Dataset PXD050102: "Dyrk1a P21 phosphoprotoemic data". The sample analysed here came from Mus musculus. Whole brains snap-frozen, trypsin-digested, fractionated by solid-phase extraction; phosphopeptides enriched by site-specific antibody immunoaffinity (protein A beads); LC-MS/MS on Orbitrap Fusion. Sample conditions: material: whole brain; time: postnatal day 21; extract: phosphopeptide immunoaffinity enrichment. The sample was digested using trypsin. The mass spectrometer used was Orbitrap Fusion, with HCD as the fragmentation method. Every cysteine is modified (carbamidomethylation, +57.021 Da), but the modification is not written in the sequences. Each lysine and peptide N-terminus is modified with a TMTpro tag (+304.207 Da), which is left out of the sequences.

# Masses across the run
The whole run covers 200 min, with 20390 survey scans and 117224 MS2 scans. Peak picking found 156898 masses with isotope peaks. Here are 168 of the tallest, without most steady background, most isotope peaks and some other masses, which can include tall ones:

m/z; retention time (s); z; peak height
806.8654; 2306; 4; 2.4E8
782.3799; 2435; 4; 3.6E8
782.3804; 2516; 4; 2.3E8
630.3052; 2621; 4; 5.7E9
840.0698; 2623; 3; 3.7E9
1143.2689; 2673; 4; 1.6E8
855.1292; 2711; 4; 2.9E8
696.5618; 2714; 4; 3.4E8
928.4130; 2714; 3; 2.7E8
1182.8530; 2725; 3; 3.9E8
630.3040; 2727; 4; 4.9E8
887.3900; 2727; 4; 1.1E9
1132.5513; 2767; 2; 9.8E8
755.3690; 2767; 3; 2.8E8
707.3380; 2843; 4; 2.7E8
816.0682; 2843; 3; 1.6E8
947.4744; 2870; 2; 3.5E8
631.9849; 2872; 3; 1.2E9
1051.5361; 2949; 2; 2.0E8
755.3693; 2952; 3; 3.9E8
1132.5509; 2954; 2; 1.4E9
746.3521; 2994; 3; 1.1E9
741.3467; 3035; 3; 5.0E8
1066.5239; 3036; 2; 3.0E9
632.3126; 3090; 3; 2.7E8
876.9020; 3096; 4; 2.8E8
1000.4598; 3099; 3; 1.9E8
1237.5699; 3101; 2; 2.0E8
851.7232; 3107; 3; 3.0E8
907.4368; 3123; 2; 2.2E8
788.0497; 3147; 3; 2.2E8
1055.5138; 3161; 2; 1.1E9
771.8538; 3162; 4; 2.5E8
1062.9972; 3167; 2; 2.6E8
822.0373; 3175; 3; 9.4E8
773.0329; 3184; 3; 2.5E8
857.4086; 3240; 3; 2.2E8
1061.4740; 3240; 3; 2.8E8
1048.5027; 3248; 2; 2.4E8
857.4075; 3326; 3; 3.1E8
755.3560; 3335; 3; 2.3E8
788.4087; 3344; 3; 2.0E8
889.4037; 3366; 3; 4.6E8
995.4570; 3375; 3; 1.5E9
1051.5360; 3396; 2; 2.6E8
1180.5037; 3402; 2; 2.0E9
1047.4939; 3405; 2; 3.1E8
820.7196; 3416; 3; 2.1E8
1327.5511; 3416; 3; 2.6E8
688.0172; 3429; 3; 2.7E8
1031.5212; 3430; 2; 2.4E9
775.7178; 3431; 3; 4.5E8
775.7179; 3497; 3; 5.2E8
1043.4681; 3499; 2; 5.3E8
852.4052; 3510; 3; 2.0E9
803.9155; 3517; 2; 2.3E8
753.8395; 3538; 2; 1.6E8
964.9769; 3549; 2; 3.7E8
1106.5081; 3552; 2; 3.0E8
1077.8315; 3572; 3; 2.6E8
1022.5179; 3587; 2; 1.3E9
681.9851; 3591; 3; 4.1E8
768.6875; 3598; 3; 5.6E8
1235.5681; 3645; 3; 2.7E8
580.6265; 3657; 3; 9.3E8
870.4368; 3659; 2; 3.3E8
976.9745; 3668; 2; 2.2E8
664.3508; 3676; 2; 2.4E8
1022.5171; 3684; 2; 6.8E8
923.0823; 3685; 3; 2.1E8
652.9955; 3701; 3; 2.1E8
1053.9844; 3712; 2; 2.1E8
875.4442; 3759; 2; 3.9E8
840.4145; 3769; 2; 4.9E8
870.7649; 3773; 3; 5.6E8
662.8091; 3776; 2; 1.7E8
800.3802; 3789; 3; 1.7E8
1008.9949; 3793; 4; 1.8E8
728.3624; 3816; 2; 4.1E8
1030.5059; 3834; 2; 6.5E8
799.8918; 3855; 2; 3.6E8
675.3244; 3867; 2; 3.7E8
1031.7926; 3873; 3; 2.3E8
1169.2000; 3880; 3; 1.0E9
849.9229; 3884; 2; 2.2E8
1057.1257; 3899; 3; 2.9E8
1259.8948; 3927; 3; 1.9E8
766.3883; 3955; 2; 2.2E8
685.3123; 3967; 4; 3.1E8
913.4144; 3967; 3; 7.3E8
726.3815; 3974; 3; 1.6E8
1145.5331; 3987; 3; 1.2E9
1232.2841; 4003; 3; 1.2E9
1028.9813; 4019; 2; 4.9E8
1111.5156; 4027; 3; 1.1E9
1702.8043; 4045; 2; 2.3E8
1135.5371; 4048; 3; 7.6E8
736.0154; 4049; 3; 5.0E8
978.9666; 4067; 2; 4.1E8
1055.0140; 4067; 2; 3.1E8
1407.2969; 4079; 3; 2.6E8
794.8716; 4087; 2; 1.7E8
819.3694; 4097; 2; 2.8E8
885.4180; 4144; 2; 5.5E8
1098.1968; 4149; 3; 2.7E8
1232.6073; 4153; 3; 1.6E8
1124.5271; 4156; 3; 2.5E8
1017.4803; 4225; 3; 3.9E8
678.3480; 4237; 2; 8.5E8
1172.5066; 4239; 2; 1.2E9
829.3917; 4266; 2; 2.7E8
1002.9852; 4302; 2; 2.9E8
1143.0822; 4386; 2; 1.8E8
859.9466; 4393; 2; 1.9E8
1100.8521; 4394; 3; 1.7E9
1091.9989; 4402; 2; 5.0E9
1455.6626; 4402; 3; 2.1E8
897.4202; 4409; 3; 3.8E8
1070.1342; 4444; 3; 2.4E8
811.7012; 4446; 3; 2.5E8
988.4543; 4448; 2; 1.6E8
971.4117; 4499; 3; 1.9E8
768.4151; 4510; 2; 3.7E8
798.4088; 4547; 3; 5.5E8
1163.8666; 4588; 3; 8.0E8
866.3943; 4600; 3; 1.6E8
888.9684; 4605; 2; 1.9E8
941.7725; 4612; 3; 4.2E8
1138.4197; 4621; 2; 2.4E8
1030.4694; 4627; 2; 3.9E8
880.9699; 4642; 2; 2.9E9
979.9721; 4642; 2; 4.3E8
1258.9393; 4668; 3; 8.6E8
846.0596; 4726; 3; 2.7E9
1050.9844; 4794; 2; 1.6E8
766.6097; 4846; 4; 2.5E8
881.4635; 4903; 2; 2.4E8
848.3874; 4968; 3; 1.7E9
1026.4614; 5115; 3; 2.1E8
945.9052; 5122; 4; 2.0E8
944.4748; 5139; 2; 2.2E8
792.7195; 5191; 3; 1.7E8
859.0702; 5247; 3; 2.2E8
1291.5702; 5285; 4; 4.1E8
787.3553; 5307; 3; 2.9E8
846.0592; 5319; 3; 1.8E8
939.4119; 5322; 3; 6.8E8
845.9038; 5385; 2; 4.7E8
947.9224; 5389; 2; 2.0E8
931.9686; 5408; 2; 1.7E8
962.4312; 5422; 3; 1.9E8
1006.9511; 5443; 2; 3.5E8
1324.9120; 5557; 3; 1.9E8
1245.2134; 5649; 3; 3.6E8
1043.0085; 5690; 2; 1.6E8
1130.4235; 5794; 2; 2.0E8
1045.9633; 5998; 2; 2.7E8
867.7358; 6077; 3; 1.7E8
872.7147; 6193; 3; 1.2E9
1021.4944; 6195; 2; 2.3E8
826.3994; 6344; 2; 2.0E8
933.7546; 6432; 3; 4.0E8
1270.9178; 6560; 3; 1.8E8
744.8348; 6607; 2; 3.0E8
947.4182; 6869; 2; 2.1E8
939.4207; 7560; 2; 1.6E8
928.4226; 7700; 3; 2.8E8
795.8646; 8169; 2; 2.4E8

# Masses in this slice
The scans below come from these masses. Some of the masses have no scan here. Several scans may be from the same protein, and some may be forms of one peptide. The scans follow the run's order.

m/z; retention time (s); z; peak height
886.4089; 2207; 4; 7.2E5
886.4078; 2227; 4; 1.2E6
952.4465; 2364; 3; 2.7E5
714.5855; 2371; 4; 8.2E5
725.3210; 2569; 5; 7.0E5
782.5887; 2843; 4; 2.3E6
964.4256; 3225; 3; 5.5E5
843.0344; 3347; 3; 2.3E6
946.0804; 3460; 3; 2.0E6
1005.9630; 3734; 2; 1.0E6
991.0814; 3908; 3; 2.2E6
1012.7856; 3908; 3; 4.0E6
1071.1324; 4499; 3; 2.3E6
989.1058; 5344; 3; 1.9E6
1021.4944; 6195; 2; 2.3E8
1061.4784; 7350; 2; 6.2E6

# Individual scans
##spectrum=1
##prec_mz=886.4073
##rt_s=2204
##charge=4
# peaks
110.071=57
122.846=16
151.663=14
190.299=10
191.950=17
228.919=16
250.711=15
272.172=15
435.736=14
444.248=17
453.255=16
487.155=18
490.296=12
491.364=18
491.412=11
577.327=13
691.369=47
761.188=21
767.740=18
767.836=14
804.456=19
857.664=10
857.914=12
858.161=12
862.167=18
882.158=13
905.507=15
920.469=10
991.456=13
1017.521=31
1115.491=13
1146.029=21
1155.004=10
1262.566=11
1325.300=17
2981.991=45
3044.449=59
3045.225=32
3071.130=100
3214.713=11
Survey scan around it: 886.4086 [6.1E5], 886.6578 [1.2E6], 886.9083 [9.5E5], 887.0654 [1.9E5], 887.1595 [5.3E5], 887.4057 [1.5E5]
Best match: ANSNLTLTDTEHENTETDHPSS[Phospho]LQNHPR
ID confidence: 55%
Alternatives: ANSNLTLTDTEHENTETDHPS[Phospho]SLQNHPR, probability 30%
The doubt is over which residue is modified.
Protein: Teneurin-4 (Tenm4, Q3UHK6)
Peak assignments (best match):
- H immonium, 110.07
- b4, 691.37
- y9-H3PO4, 1017.52
- b18++, 1146.03
- b5, 804.46
- b6, 905.51
- y2, 272.17
- p-NH3++++, 882.16
- b3, 577.33
- y9, 1115.49
- y15-H3PO4++, 857.91
- b2, 490.30
- y8-H3PO4, 920.47
- y19++, 1155.00

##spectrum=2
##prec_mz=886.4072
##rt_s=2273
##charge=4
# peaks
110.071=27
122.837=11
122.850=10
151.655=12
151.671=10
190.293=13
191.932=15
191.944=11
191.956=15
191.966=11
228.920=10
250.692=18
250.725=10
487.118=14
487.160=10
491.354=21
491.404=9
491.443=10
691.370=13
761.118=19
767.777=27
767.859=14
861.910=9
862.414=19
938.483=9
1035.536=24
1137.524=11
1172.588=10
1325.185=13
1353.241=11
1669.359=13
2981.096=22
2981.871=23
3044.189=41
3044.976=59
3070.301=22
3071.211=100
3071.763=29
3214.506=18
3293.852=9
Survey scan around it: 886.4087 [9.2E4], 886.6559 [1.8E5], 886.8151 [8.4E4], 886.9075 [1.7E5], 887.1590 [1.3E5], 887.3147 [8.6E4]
Best match: ANSNLT[Phospho]LTDTEHENTETDHPSSLQNHPR
ID confidence: 20%
Alternatives: ANSNLTLTDTEHENTET[Phospho]DHPSSLQNHPR, probability 10%; ANSNLTLTDT[Phospho]EHENTETDHPSSLQNHPR, probability 10%; ANSNLTLT[Phospho]DTEHENTETDHPSSLQNHPR, probability 10%
The doubt is over which residue is modified.
Protein: Teneurin-4 (Tenm4, Q3UHK6), if the peptide is right
Peak assignments (best match):
- H immonium, 110.07
- y9, 1035.54
- b4, 691.37
- y10, 1172.59
- p-H3PO4++++, 861.91
- y8, 938.48

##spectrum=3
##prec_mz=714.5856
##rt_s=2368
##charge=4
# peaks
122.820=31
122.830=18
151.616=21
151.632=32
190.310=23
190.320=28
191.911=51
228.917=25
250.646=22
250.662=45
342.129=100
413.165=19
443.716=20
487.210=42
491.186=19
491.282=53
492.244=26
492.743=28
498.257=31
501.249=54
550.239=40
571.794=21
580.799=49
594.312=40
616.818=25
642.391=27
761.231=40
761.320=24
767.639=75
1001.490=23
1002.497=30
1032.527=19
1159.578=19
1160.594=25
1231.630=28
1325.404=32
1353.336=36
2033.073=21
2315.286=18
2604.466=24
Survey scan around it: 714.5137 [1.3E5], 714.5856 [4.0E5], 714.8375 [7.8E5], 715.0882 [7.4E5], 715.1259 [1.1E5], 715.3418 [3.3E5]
Best match: HSLSSESQAPEDIAPPGSS[Phospho]PHANR
ID confidence: 80%
Alternatives: HSLSSESQAPEDIAPPGS[Phospho]SPHANR, probability 10%
The doubt is over which residue is modified.
Protein: Epidermal growth factor receptor kinase substrate 8-like protein 2 (Eps8l2, Q99K30)
Peak assignments (best match):
- int. PED, 342.13
- y10-H3PO4++, 501.25
- b8++, 580.80
- y10++, 550.24
- y5, 594.31
- b9, 1231.63
- b3, 642.39
- b8, 1160.59
- y10-H3PO4, 1001.49
- b8-H2O++, 571.79
- int. APED, 413.17
- b7, 1032.53

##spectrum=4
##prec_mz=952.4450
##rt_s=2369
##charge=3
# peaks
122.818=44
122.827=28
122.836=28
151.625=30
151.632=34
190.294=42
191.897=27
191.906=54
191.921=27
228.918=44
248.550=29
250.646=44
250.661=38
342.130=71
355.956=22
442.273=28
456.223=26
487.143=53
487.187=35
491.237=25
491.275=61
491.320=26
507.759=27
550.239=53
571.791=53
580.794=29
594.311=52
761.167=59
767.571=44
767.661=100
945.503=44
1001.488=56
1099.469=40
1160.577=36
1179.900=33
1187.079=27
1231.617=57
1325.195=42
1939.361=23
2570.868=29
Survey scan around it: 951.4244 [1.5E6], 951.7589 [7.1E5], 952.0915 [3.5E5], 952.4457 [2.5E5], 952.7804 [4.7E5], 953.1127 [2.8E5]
Best match: HSLSSESQAPEDIAPPGSS[Phospho]PHANR
ID confidence: 75%
Alternatives: HSLSSESQAPEDIAPPGS[Phospho]SPHANR, probability 15%
The doubt is over which residue is modified.
Protein: Epidermal growth factor receptor kinase substrate 8-like protein 2 (Eps8l2, Q99K30)
Peak assignments (best match):
- int. PED, 342.13
- b9, 1231.62
- y10-H3PO4, 1001.49
- y10++, 550.24
- b8-H2O++, 571.79
- y5, 594.31
- b6, 945.50
- y10, 1099.47
- b8, 1160.58
- b8++, 580.79
- b1, 442.27
- b7-H2O++, 507.76

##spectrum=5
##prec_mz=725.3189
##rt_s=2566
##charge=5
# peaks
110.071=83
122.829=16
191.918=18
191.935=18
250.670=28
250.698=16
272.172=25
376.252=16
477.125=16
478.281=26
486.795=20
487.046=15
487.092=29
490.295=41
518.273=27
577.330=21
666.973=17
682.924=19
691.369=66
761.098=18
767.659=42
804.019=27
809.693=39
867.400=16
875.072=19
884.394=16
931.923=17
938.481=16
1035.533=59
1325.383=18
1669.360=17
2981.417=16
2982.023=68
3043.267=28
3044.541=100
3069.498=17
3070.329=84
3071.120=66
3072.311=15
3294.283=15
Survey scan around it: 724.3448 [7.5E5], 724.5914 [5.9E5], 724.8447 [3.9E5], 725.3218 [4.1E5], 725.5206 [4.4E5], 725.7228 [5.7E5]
Best match: ANSNLT[Phospho]LTDTEHENTET[Phospho]DHPSSLQNHPR
ID confidence: 25%
Alternatives: ANSNLT[Phospho]LTDT[Phospho]EHENTETDHPSSLQNHPR, probability 15%; ANSNLT[Phospho]LTDTEHENT[Phospho]ETDHPSSLQNHPR, probability 15%; ANSNLT[Phospho]LT[Phospho]DTEHENTETDHPSSLQNHPR, probability 15%
The doubt is over which residue is modified.
Protein: Teneurin-4 (Tenm4, Q3UHK6), if the peptide is right
Peak assignments (best match):
- H immonium, 110.07
- b4, 691.37
- y9, 1035.53
- b2, 490.30
- y9++, 518.27
- y2, 272.17
- b3, 577.33
- b1, 376.25
- y8, 938.48

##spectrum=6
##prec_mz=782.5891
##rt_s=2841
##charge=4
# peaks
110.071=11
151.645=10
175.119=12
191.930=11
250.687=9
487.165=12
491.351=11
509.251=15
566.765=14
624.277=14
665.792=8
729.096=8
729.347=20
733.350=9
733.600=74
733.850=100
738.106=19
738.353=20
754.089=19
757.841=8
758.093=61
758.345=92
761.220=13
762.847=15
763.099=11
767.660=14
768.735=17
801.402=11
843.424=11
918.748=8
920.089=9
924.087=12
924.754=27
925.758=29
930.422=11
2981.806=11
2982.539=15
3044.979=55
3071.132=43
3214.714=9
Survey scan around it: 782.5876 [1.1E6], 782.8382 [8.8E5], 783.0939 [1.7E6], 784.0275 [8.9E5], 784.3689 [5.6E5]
Best match: EDRENS[Phospho]DDTEEEEEVS[Phospho]YKR
ID confidence: 25%
Alternatives: EDRENS[Phospho]DDT[Phospho]EEEEEVSYKR, probability 25%; EDRENS[Phospho]DDTEEEEEVSY[Phospho]KR, probability 10%
The doubt is over which residue is modified.
Protein: Zinc finger protein 652 (Znf652, Q5DU09), if the peptide is right
Peak assignments (best match):
- p-H3PO4++++ M+1, 758.35
- p-H3PO4++++, 758.09
- b6-H3PO4++, 509.25
- b7-H3PO4++, 566.77
- b8-H3PO4++, 624.28
- y1, 175.12

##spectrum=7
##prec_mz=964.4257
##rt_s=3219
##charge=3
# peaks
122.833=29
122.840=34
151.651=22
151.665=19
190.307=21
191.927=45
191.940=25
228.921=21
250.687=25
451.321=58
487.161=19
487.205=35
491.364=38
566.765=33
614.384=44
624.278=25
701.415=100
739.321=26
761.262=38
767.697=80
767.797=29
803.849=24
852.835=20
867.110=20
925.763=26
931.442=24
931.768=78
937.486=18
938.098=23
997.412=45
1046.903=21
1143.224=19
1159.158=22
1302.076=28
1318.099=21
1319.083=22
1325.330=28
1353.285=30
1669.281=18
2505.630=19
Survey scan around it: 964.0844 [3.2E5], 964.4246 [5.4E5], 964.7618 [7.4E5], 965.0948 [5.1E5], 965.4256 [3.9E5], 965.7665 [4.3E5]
Best match: EDRENS[Phospho]DDTEEEEEVSYK
ID confidence: 90%
Protein: Zinc finger protein 652 (Znf652, Q5DU09)
Peak assignments:
- y3, 701.42
- p-H3PO4+++, 931.77
- y1, 451.32
- b14-H3PO4++, 997.41
- y2, 614.38
- int. EEEV, 487.21
- b7-H3PO4++, 566.77
- b10-H3PO4++, 739.32
- b8-H3PO4++, 624.28
- b11-H3PO4++, 803.85
- b5-NH3, 931.44
- b11++, 852.84

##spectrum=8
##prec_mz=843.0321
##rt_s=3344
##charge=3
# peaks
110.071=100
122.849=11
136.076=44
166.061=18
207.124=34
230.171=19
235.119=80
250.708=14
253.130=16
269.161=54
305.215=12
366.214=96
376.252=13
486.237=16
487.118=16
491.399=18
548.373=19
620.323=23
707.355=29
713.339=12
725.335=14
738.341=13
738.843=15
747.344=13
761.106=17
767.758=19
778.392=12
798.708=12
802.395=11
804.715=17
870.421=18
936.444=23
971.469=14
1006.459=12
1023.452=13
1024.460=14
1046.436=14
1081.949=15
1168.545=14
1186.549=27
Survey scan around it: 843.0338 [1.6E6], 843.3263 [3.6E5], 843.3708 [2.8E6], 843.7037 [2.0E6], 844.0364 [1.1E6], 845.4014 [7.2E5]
Best match: AEDSYTSQHTS[Phospho]PESEGAPHL
ID confidence: 75%
Alternatives: AEDSYTSQHT[Phospho]SPESEGAPHL, probability 10%
The doubt is over which residue is modified.
Protein: Epidermal growth factor receptor kinase substrate 8-like protein 2 (Eps8l2, Q99K30)
Peak assignments (best match):
- H immonium, 110.07
- y3, 366.21
- int. PH, 235.12
- y2, 269.16
- Y immonium, 136.08
- int. PH-CO, 207.12
- b4, 707.36
- b8, 1186.55
- b3, 620.32
- y9, 936.44
- b5, 870.42
- b8-H2O, 1168.55
- b6, 971.47
- b11-H3PO4++, 747.34
- b1, 376.25
- cleaved tag, 305.22

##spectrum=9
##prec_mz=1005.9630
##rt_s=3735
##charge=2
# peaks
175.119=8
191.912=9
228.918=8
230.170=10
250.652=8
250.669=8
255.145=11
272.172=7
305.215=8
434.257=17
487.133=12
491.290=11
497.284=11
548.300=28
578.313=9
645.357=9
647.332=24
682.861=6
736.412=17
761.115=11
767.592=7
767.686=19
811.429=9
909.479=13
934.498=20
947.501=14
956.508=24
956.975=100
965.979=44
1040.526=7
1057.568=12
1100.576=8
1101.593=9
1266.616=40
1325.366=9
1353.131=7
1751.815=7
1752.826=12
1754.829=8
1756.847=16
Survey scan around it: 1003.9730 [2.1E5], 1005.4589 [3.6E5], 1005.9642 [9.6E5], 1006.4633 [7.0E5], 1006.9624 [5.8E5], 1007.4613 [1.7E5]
Best match: GSES[Phospho]PEMGPEVSPAPR
ID confidence: 90%
Protein: DNA-binding protein Rfx5 (Rfx5, Q9JL61)
Peak assignments:
- p-H3PO4++, 956.98
- y12, 1266.62
- b4-H3PO4, 647.33
- y9, 909.48
- y2-NH3, 255.15
- b3, 578.31
- cleaved tag, 305.22
- y1, 175.12
- y2, 272.17
- y10, 1040.53

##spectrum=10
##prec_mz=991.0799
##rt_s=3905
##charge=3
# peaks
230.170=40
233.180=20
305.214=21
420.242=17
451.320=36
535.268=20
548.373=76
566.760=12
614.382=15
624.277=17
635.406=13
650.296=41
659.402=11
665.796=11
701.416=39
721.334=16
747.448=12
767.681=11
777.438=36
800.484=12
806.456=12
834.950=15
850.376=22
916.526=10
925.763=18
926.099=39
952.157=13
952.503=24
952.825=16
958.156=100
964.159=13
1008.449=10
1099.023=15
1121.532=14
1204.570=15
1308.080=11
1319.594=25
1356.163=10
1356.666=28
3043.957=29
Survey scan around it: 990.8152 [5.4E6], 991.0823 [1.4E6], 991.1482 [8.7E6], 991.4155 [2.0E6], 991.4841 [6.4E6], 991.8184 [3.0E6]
Relative to scan 7, this peptide measures about 79.96 Da heavier. Shared peaks include scan 7's y1, y2 and y3.
Best match: EDRENS[Phospho]DDT[Phospho]EEEEEVSYK
ID confidence: 90%
Protein: Zinc finger protein 652 (Znf652, Q5DU09)
Peak assignments:
- y3, 701.42
- y1, 451.32
- cleaved tag, 305.21
- b8-H3PO4++, 624.28
- y2, 614.38
- y4, 800.48
- b7-H3PO4++, 566.76

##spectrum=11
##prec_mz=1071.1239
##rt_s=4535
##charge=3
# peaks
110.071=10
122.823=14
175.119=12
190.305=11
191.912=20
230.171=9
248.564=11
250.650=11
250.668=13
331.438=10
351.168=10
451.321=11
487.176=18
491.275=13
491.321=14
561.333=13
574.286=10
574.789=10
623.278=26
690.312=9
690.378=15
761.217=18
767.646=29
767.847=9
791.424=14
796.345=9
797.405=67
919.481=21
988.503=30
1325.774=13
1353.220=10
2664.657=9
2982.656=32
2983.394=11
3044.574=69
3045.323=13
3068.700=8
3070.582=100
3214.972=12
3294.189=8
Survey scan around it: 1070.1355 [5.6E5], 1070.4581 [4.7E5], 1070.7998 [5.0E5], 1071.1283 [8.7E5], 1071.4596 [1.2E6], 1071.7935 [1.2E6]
Best match: QQETQS[Phospho]PTM[Oxidation]SPLAS[Phospho]PPSS[Phospho]PPHYQR
ID confidence: 45%
Alternatives: QQETQS[Phospho]PTM[Oxidation]S[Phospho]PLASPPSS[Phospho]PPHYQR, probability 25%; QQETQSPTM[Oxidation]S[Phospho]PLAS[Phospho]PPSS[Phospho]PPHYQR, probability 10%
The doubt is over which residue is modified.
Protein: a variant or close relative of RalBP1-associated Eps domain-containing protein 2 (Reps2, Q80XA6), if the peptide is right
Peak assignments (best match):
- y6, 797.41
- b6-H3PO4, 988.50
- y10++, 623.28
- b5, 919.48
- b3, 690.38
- b4, 791.42
- b2, 561.33
- y1, 175.12
- y10-H3PO4++ M+1, 574.79
- y10-H3PO4++, 574.29
- H immonium, 110.07

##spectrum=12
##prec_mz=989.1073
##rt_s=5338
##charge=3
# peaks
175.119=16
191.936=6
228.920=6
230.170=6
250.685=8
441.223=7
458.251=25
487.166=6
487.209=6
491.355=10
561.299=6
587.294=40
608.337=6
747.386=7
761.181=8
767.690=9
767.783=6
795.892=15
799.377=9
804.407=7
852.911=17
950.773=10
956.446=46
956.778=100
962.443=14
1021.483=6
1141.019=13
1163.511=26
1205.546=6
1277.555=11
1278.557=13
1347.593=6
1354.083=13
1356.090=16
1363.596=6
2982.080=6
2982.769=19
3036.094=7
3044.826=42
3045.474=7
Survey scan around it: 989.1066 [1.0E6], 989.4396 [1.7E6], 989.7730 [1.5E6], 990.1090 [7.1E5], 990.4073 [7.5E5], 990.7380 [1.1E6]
Best match: S[Phospho]FSVEREPQEN[Deamidated]NSNYPDEPWR
ID confidence: 70%
Alternatives: S[Phospho]FSVEREPQ[Deamidated]ENNSNYPDEPWR, probability 15%
Protein: RalBP1-associated Eps domain-containing protein 2 (Reps2, Q80XA6)
Peak assignments (best match):
- p-H3PO4+++ M+1, 956.78
- p-H3PO4+++, 956.45
- y4, 587.29
- y9, 1163.51
- y3, 458.25
- b12-H3PO4++, 852.91
- y1, 175.12
- b11-H3PO4++, 795.89
- y7, 962.44
- y10 M+1, 1278.56
- b17-H3PO4++, 1141.02
- y10, 1277.56
- y6, 799.38
- y3-NH3, 441.22
- b7-H3PO4++, 561.30
- b18-H3PO4++, 1205.55
- b3-H3PO4, 608.34

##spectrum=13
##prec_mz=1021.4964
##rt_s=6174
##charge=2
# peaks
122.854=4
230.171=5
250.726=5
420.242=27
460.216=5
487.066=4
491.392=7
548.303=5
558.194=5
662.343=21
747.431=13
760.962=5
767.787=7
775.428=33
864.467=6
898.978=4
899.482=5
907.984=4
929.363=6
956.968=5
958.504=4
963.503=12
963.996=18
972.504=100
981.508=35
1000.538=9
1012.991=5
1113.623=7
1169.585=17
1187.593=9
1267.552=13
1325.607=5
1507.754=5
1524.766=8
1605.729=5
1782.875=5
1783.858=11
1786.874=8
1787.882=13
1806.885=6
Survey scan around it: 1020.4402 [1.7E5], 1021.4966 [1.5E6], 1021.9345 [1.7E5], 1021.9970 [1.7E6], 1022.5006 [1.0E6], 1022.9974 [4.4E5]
Best match: DQNLPQILEESRS[Phospho]E
ID confidence: 80%
Alternatives: DQNLPQILEES[Phospho]RSE, probability 15%
The doubt is over which residue is modified.
Protein: Contactin-associated protein 1 (Cntnap1, O54991)
Peak assignments (best match):
- p-H3PO4++, 972.50
- b4, 775.43
- b1, 420.24
- b3, 662.34
- y10-H3PO4, 1169.59
- y10, 1267.55
- a4, 747.43
- b6, 1000.54
- y13-H3PO4, 1524.77
- b7, 1113.62
- b12++, 864.47
- y7, 929.36
- b13-H3PO4++ M+1, 899.48
- b2, 548.30
- y4-H3PO4, 460.22
- y4, 558.19
- y13-NH3, 1605.73
- b13-H3PO4++, 898.98

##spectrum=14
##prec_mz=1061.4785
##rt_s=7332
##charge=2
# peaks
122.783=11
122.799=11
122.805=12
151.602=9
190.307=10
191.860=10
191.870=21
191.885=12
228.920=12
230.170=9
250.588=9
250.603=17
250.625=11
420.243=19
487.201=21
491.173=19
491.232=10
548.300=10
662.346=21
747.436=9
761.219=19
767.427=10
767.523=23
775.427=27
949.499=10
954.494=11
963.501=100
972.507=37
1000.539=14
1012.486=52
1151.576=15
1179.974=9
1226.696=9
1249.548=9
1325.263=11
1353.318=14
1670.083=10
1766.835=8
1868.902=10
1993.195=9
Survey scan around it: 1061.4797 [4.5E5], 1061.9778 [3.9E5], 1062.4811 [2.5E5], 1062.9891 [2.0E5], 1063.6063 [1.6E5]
Best match: DQNLPQILEES[Phospho]RS[Phospho]E
ID confidence: 90%
Protein: Contactin-associated protein 1 (Cntnap1, O54991)
Peak assignments:
- p-H3PO4++, 1012.49
- b4, 775.43
- b3, 662.35
- b1, 420.24
- b6, 1000.54
- b2, 548.30
- y10-H3PO4, 1249.55
- a4, 747.44
- b8, 1226.70

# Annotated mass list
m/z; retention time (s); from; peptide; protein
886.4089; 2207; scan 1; ANSNLTLTDTEHENTETDHPSS[Phospho]LQNHPR (site uncertain); Tenm4
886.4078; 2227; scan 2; ANSNLT[Phospho]LTDTEHENTETDHPSSLQNHPR (only a guess); Tenm4, if the peptide is right
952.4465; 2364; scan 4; HSLSSESQAPEDIAPPGSS[Phospho]PHANR (site uncertain); Eps8l2
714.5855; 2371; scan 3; HSLSSESQAPEDIAPPGSS[Phospho]PHANR (site uncertain); Eps8l2
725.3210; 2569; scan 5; ANSNLT[Phospho]LTDTEHENTET[Phospho]DHPSSLQNHPR (only a guess); Tenm4, if the peptide is right
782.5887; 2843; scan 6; EDRENS[Phospho]DDTEEEEEVS[Phospho]YKR (only a guess); Znf652, if the peptide is right
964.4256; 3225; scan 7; EDRENS[Phospho]DDTEEEEEVSYK; Znf652
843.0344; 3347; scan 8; AEDSYTSQHTS[Phospho]PESEGAPHL (site uncertain); Eps8l2
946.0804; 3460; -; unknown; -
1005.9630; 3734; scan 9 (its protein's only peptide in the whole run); GSES[Phospho]PEMGPEVSPAPR; Rfx5 (rests on one peptide)
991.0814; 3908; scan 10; EDRENS[Phospho]DDT[Phospho]EEEEEVSYK; Znf652
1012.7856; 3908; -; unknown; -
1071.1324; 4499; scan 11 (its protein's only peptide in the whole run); QQETQS[Phospho]PTM[Oxidation]SPLAS[Phospho]PPSS[Phospho]PPHYQR (only a guess); a variant or close relative of Reps2, if the peptide is right (rests on one peptide)
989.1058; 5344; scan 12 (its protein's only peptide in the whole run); S[Phospho]FSVEREPQEN[Deamidated]NSNYPDEPWR (uncertain); Reps2 (rests on one peptide)
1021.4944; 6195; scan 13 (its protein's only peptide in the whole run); DQNLPQILEESRS[Phospho]E (site uncertain); Cntnap1 (rests on one peptide)
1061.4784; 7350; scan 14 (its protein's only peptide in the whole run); DQNLPQILEES[Phospho]RS[Phospho]E; Cntnap1 (rests on one peptide)

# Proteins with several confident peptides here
- Scans 3, 4 and 8: 2 peptides of Epidermal growth factor receptor kinase substrate 8-like protein 2 (Eps8l2, Q99K30). These scans cover residues 465-488 and 710-729 of its 729 residues.